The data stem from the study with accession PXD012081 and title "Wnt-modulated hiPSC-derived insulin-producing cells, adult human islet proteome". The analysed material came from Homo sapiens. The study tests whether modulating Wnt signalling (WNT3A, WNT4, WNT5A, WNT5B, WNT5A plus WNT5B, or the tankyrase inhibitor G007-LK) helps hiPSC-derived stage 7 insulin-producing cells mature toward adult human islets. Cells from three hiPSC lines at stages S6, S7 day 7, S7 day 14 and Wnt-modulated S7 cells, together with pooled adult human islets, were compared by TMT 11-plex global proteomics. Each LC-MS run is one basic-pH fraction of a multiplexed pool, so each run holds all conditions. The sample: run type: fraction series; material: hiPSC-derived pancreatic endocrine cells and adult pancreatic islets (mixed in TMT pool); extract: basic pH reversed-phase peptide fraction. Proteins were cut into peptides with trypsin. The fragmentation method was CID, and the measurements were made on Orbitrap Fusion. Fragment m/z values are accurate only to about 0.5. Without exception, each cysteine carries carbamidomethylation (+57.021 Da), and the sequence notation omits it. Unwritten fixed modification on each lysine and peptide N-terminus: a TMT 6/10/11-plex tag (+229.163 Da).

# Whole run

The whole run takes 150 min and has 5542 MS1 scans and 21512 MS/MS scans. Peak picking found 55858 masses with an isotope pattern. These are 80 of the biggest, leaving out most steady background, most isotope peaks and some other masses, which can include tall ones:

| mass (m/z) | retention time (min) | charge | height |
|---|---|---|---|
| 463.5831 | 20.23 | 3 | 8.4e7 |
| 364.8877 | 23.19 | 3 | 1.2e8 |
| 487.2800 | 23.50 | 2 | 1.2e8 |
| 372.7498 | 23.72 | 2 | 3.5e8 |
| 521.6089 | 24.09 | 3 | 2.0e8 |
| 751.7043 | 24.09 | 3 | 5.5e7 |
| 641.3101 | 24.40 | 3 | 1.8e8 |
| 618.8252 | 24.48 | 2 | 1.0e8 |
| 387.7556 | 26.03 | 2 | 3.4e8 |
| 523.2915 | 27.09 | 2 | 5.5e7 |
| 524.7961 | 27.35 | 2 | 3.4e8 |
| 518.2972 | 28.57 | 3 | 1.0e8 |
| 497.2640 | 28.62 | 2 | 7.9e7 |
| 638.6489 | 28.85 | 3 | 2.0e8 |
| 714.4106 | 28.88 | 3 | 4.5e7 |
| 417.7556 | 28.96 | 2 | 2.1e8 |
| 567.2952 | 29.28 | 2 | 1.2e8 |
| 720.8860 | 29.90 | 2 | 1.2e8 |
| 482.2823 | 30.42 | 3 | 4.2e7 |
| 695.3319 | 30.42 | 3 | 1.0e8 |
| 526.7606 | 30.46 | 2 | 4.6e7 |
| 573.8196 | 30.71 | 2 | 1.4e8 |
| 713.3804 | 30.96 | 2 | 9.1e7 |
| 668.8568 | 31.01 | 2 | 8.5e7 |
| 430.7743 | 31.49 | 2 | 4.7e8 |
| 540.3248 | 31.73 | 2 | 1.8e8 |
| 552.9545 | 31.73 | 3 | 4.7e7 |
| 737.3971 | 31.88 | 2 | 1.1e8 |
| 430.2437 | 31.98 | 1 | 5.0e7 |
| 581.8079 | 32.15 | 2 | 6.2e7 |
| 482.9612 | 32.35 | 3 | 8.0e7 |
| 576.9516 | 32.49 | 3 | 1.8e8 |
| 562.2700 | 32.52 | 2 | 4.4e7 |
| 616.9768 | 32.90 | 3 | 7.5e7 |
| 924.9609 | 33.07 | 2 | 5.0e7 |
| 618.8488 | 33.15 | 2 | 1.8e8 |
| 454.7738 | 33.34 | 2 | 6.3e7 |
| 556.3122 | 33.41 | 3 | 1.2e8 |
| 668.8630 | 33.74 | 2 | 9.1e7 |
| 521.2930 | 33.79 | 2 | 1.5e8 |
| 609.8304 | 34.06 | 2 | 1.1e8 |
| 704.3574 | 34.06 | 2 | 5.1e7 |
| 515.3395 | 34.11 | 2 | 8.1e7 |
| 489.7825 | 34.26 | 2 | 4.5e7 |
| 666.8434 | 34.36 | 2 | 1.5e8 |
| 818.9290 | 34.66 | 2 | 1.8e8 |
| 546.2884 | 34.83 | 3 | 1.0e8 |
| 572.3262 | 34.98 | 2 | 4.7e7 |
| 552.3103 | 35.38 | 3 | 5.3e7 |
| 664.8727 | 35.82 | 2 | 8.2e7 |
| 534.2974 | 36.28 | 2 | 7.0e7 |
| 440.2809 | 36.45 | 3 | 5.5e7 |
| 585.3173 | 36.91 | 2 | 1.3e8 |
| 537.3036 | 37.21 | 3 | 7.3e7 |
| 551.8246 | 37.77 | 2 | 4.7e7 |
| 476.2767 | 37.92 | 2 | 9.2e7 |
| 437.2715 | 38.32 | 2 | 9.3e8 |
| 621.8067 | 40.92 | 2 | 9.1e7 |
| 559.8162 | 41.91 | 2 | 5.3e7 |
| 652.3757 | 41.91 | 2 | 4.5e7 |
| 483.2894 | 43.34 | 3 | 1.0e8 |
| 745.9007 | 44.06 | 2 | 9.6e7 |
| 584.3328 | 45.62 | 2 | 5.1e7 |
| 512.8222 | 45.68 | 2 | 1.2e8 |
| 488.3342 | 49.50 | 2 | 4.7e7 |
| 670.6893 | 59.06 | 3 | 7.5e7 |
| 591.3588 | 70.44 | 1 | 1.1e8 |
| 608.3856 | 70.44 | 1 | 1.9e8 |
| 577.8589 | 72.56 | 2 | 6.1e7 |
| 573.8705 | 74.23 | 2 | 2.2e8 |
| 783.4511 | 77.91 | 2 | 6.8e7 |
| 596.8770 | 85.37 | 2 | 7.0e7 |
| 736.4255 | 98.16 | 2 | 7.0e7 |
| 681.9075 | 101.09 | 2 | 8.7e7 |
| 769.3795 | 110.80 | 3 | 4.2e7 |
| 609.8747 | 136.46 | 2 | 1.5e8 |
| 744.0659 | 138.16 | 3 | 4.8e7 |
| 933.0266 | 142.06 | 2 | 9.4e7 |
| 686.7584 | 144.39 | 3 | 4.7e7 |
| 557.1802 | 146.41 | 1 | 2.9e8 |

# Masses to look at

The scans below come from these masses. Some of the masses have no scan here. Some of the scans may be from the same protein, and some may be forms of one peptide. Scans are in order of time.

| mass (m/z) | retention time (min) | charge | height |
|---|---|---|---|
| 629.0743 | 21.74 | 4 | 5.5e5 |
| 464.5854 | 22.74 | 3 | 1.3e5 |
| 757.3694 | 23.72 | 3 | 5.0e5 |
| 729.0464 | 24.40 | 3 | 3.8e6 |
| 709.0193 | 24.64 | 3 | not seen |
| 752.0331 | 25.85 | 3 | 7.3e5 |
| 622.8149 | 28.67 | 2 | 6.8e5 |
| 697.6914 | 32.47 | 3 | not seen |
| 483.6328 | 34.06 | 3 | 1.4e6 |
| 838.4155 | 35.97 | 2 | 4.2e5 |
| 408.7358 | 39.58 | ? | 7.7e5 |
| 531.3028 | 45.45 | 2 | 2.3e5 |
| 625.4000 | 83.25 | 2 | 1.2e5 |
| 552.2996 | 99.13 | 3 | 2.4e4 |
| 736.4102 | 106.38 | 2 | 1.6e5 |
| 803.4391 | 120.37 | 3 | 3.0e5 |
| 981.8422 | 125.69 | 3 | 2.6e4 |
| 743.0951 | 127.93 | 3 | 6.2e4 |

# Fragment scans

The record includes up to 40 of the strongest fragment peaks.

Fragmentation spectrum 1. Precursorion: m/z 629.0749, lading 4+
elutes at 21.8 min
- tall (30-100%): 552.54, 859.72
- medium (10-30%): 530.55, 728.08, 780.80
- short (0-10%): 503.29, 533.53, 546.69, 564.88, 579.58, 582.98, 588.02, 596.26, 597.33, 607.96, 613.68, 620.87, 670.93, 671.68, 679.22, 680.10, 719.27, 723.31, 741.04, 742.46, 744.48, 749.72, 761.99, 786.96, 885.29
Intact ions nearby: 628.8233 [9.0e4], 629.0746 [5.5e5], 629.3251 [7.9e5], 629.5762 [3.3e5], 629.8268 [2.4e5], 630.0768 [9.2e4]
Peak annotations: {"530.55": "y9++", "588.02": "y10++ +D", "552.54": "y15+++", "859.72": "b7", "728.08": "b13++", "780.80": "b21+++"}
Rank 1: EGSP(ox)GADGPP(ox)GRDGAAGVKGDR
Match probability: 0.35

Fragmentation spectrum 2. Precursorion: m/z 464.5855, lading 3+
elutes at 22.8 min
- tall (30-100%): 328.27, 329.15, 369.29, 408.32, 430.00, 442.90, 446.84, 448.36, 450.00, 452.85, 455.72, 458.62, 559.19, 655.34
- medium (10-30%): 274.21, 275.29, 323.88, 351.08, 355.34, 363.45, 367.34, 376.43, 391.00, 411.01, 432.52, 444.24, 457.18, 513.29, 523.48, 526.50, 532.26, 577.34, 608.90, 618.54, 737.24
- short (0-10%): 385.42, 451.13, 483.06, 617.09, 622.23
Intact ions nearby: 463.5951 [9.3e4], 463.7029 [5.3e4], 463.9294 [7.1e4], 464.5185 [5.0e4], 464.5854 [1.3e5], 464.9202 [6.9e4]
Peak annotations: {"430.00": "y4", "655.34": "y7 +PGA", "328.27": "y7++", "408.32": "y8++ +C", "513.29": "y10++ +PL", "367.34": "b1 +H", "577.34": "b3 +PL", "737.24": "b4 +C", "369.29": "b4++", "458.62": "precursor-H2O+++"}
Rank 1: HPLCPGASPAR
Match probability: 0.85

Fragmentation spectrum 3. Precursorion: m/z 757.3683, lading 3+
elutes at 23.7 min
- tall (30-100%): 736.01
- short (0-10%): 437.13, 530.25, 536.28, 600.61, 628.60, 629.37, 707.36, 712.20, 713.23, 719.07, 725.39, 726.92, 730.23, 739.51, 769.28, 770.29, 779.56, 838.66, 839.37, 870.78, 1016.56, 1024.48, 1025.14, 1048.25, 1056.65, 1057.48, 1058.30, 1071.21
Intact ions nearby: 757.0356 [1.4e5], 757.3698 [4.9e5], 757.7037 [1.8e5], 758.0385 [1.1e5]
Peak annotations: {"712.20": "y8", "769.28": "y9 +G", "870.78": "y19++", "530.25": "b3 +QGD", "1048.25": "b21++", "725.39": "b5-H2O", "713.23": "y8 iso1", "770.29": "y9 iso1"}
Rank 1: QGDRGEAGAQGPM(ox)GPSGPAGAR as its M+1 isotope
Match probability: 0.60

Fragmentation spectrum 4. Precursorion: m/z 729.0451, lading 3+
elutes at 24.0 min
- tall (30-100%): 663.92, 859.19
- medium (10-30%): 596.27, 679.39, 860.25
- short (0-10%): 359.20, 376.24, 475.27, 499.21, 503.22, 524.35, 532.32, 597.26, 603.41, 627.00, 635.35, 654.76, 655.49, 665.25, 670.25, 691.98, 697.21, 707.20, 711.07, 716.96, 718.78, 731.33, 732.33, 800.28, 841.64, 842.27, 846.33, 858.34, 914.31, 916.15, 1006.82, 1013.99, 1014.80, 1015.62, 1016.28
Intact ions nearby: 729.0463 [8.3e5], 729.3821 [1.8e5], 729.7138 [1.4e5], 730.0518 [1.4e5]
Peak annotations: {"376.24": "y1 +K", "532.32": "y3 +GV", "603.41": "y4 +A", "731.33": "y6 +GA", "846.33": "y7 +D", "663.92": "y12++", "503.22": "b3 +EGS", "859.19": "b7", "670.25": "b12++", "732.33": "y6 iso1", "860.25": "b7 iso1"}
Rank 1: EGSP(ox)GADGPP(ox)GRDGAAGVK
Match probability: 0.65

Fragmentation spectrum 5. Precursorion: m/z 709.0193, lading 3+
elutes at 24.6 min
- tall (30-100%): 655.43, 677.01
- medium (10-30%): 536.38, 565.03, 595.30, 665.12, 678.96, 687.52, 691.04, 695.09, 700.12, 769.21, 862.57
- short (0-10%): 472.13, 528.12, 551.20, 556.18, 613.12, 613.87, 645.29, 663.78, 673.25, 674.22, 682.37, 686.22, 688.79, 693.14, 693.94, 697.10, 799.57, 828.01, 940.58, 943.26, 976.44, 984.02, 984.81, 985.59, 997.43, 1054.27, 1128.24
Peak annotations: {"528.12": "y6", "769.21": "y9 +GPS", "997.43": "y11 +PM", "1054.27": "y12 +G", "655.43": "y15++ +GAQ", "691.04": "y16++ +A", "862.57": "y19++ +RGE", "943.26": "b8", "472.13": "b8++", "536.38": "b9++ +Q", "1128.24": "b10 +G", "565.03": "b10++", "613.12": "b11++ +P", "678.96": "b12++ +M", "828.01": "b16++", "940.58": "b19++ +PAG", "695.09": "y8-NH3", "682.37": "y16-H2O++"}
Rank 1: GDRGEAGAQGPMGPSGPAGAR
Match probability: 0.99

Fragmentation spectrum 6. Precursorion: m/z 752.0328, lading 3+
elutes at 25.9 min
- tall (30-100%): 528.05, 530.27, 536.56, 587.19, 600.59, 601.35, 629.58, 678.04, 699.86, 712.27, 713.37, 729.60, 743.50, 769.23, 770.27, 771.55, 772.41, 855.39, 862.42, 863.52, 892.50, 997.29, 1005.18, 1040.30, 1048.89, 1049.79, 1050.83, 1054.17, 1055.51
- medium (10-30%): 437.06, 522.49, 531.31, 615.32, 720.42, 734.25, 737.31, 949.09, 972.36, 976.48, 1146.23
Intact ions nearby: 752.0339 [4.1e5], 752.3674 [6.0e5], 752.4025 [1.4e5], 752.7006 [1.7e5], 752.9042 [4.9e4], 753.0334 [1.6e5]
Compared with scan 5, this peptide measures about 129.04 Da heavier. Shared peaks include that scan's y6, y9, y11, y12 and y19++. Moved by the same mass, divided by the ion's charge: scan 5's b8++ to 536.56 (b9++ here), b9++ to 600.59 (b10++ here), b10++ to 629.58 (b11++ here), b11++ to 678.04 (b12++ here), b12++ to 743.50 (b13++ here).
Peak annotations: {"528.05": "y6", "615.32": "y7 +S", "712.27": "y8 +P", "769.23": "y9 +G", "997.29": "y11 +PM", "1054.17": "y12 +G", "862.42": "y19++", "437.06": "b6++", "536.56": "b9++ +AGA", "600.59": "b10++ +Q", "629.58": "b11++ +G", "678.04": "b12++ +P", "743.50": "b13++ +M", "771.55": "b14++ +G", "892.50": "b17++ +PSG", "976.48": "b19++ +PA", "1005.18": "b20++ +G", "1040.30": "b21++ +A", "734.25": "b13-H2O++", "713.37": "y8 iso1", "770.27": "y9 iso1"}
Rank 1: Q(deam)GDRGEAGAQGPMGPSGPAGAR
Match probability: 0.85
Lower-ranked matches: QGDRGEAGAQ(deam)GPMGPSGPAGAR - 0.05
Positional isomers that this scan does not fully resolve.

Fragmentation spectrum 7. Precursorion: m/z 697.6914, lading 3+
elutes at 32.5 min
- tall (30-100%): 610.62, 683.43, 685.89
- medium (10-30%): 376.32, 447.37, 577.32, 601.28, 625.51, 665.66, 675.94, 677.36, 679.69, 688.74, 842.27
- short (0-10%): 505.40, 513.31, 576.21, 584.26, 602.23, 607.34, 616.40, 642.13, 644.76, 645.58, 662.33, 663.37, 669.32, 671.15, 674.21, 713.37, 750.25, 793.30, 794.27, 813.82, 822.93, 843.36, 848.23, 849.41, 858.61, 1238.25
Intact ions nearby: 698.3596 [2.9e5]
Peak annotations: {"376.32": "y1 +K", "447.37": "y2 +A", "576.21": "y3 +E", "750.25": "y5 +SS", "625.51": "y12++", "513.31": "b3 +SPV", "713.37": "b5 +AE", "842.27": "b6 +E", "822.93": "b16++", "858.61": "b17++ +A", "616.40": "y12-H2O++", "662.33": "b13-H2O++", "813.82": "b16-H2O++", "843.36": "b6 iso1"}
Rank 1: SPVAEEPGGGGSSSSEAK
Match probability: 0.99

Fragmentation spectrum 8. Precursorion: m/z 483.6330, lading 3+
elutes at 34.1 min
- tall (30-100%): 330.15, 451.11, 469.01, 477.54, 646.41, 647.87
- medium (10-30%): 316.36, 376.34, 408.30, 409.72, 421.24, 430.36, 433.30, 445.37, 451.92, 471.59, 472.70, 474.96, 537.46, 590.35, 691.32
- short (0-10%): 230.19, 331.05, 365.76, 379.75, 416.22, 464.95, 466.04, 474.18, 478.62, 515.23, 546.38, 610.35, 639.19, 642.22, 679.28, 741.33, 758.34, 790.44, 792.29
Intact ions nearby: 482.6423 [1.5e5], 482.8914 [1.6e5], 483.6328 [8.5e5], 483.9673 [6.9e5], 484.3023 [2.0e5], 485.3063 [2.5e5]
Peak annotations: {"376.34": "y1 +K", "590.35": "y3 +LT", "691.32": "y4 +T", "790.44": "y5 +V", "330.15": "b4++", "758.34": "b5 +V", "379.75": "b5++", "430.36": "b6++ +T", "537.46": "b8++ +LT", "741.33": "b5-NH3", "421.24": "b6-H2O++", "445.37": "a2"}
Rank 1: RSGEVTLTK
Match probability: 0.99

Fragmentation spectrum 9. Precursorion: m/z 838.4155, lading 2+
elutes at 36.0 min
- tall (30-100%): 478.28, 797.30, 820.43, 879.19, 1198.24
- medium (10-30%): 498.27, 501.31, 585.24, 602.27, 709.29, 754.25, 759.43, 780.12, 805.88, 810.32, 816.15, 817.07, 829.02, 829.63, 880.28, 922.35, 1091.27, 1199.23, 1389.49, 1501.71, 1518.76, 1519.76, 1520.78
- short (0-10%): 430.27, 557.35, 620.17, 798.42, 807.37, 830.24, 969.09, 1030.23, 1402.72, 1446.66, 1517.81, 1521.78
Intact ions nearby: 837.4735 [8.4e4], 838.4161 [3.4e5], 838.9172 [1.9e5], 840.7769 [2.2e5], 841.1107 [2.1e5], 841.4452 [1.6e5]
Peak annotations: {"478.28": "y4", "879.19": "y8", "1091.27": "y10 +PD", "1389.49": "y13 +PNS", "498.27": "b3 +GPN", "585.24": "b4 +S", "797.30": "b6 +PD", "1198.24": "b10", "1402.72": "b12 +GF", "1501.71": "b13 +V", "780.12": "b6-NH3", "557.35": "a4", "829.63": "precursor-H2O++", "798.42": "b6 iso1", "1199.23": "b10 iso1"}
Rank 1: GPNSPDTANDGFVR
Match probability: 0.99

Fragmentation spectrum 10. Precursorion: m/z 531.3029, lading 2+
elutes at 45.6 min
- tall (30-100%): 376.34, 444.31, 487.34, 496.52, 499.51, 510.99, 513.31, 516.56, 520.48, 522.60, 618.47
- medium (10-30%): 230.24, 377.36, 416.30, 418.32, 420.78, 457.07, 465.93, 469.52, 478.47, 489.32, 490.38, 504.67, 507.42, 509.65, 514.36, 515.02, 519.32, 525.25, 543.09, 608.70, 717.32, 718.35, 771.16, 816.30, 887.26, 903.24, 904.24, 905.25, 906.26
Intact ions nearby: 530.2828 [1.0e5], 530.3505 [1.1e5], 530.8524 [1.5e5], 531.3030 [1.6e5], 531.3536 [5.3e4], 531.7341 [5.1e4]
Peak annotations: {"618.47": "y5", "444.31": "b2 +VD", "717.32": "b4 +CL", "816.30": "b5 +V", "887.26": "b6 +A", "416.30": "a2", "522.60": "precursor-H2O++", "718.35": "b4 iso1"}
Rank 1: VDCLVAR
Match probability: 0.70

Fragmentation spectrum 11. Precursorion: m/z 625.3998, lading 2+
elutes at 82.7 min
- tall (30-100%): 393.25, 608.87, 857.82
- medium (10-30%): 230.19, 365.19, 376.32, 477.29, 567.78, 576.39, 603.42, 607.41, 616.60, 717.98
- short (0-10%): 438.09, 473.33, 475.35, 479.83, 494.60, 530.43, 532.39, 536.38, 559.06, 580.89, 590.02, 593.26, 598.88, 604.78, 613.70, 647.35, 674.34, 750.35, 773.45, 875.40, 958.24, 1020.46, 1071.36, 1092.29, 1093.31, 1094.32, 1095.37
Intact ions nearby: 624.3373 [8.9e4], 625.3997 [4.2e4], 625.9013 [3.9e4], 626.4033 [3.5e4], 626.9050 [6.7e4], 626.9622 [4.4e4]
Peak annotations: {"376.32": "y1 +K", "477.29": "y2 +T", "576.39": "y3 +V", "647.35": "y4 +A", "857.82": "y6 +PL", "393.25": "b1 +Y", "603.42": "b3 +PL", "674.34": "b4 +A", "773.45": "b5 +V", "365.19": "a1", "616.60": "precursor-H2O++"}
Rank 1: YPLAVTK
Match probability: 0.99

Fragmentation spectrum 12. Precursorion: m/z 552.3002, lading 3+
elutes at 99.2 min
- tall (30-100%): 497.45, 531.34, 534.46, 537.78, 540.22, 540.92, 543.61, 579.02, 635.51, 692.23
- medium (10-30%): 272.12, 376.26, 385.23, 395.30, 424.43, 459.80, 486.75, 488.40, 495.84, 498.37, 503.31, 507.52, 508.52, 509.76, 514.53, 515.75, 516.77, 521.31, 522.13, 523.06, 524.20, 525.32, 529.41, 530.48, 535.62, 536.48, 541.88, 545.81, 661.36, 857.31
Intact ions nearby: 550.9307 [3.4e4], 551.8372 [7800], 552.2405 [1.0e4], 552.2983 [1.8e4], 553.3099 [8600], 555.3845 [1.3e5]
Peak annotations: {"272.12": "y2 +PR", "385.23": "y3 +L", "661.36": "y5 +YL", "395.30": "y6++ +Q", "497.45": "b7++", "579.02": "b8++ +Y", "635.51": "b9++ +L", "692.23": "b10++ +L", "488.40": "b7-H2O++ or b2-H2O"}
Rank 1: EFGSSQQYLLPR as its M+1 isotope
Match probability: 0.99

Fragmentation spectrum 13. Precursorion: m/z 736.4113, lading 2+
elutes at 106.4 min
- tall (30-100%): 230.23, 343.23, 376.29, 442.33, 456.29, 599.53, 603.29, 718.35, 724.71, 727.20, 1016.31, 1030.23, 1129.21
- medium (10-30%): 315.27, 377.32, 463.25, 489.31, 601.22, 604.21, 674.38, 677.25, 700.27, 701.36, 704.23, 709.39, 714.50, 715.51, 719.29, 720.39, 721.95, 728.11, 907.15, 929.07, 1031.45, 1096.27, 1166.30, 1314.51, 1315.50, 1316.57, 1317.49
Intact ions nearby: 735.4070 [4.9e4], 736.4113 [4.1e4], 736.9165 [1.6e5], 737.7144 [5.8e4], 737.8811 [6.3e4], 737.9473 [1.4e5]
Peak annotations: {"1030.23": "y9", "1129.21": "y10 +V", "343.23": "b1 +L", "442.33": "b2 +V", "709.39": "b5 +PGL", "315.27": "a1", "727.20": "precursor-H2O++"}
Rank 1: LVPGLQEAEMR
Match probability: 0.90

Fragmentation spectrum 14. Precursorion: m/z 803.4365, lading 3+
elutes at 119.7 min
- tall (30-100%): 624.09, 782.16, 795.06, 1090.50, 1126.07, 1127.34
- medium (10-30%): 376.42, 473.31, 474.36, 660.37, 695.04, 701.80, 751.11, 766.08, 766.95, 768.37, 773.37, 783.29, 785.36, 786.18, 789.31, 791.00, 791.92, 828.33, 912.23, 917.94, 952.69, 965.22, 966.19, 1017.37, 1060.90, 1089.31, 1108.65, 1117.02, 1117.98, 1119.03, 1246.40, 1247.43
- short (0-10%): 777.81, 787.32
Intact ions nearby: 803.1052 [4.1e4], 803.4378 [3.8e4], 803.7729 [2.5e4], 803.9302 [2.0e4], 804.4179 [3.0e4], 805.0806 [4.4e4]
Peak annotations: -
Rank 1: not identified

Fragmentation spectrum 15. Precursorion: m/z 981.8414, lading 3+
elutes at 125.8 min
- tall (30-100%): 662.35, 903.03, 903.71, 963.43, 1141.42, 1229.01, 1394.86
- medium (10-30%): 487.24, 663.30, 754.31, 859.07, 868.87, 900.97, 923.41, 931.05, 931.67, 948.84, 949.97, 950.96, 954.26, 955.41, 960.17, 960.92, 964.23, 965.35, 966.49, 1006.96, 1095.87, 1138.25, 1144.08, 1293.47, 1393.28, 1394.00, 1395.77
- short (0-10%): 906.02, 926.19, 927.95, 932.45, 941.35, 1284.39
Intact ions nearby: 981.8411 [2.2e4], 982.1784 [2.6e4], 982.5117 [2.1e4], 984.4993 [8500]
Peak annotations: {"662.35": "y4", "931.67": "y7 +PGD", "903.71": "y14++", "960.92": "y15++ +D", "1095.87": "y18++ +VGL", "1229.01": "y21++ +PAV", "1293.47": "y22++ +Q", "487.24": "b2 +EQ", "754.31": "b5 +PAV", "1006.96": "b16++", "1141.42": "b19++ +PGD", "1284.39": "b22++ or y22-H2O++", "663.30": "y4 iso1"}
Rank 1: EQPAVVGLDSEEMERLPGDASQK
Match probability: 0.90

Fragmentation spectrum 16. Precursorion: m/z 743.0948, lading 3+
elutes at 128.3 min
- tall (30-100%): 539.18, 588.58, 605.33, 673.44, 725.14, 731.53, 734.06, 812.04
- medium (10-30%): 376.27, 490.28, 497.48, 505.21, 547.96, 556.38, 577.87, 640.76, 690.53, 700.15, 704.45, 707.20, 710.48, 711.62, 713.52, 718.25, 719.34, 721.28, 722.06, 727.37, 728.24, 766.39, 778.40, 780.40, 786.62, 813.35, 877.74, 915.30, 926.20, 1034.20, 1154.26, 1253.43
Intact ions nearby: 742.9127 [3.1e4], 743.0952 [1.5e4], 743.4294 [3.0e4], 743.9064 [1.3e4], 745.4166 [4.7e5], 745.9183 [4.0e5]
Peak annotations: {"376.27": "y1 +K", "490.28": "y2 +N", "605.33": "y3 +D", "704.45": "y4 +V", "731.53": "y11++", "556.38": "b3 +VVQ", "766.39": "b5 +PI", "497.48": "b7++ +QV", "547.96": "b8++ +T", "640.76": "b10++ +VS", "812.04": "b13++ +ENV", "539.18": "b8-H2O++", "588.58": "b9-H2O++"}
Rank 1: VVQPIQVTVSENVDNK
Match probability: 0.90

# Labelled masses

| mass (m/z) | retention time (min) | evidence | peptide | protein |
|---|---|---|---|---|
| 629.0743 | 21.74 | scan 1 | EGSP(ox)GADGPP(ox)GRDGAAGVKGDR (only a guess) | COL2A1, if the peptide is right |
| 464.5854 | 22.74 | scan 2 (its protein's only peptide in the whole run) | HPLCPGASPAR | ABTB2 (rests on one peptide) |
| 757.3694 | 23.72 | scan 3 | QGDRGEAGAQGPM(ox)GPSGPAGAR as its M+1 isotope (uncertain) | COL2A1, if the peptide is right |
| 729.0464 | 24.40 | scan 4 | EGSP(ox)GADGPP(ox)GRDGAAGVK (uncertain) | COL2A1, if the peptide is right |
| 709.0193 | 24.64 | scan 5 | GDRGEAGAQGPMGPSGPAGAR | COL2A1 |
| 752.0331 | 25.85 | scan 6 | Q(deam)GDRGEAGAQGPMGPSGPAGAR (site uncertain) | COL2A1 |
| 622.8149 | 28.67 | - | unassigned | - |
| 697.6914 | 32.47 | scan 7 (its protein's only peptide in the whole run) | SPVAEEPGGGGSSSSEAK | SH3BP5L (rests on one peptide) |
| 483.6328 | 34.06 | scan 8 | RSGEVTLTK | EHMT2 |
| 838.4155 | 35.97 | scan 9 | GPNSPDTANDGFVR | HNRNPH1 (or a close relative) |
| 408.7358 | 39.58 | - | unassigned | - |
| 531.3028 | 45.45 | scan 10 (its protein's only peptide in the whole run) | VDCLVAR (uncertain) | SH2D3C, if the peptide is right (rests on one peptide) |
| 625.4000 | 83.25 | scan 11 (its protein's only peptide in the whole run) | YPLAVTK | AOC1 (rests on one peptide) |
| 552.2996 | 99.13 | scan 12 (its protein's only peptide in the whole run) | EFGSSQQYLLPR as its M+1 isotope | SSH2 (rests on one peptide) |
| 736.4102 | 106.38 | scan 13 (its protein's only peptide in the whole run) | LVPGLQEAEMR | PCGF3 (rests on one peptide) |
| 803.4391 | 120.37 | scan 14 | unassigned | - |
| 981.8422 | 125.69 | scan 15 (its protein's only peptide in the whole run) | EQPAVVGLDSEEMERLPGDASQK | DCP1A (rests on one peptide) |
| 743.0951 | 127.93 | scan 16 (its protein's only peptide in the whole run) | VVQPIQVTVSENVDNK | LRP2 (rests on one peptide) |

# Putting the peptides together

- Scans 5 and 6: 2 peptides of Collagen alpha-1(II) chain (COL2A1, P02458). These scans cover residues 1085-1106 of its 1487 residues. Scans 1, 3 and 4 may belong here too.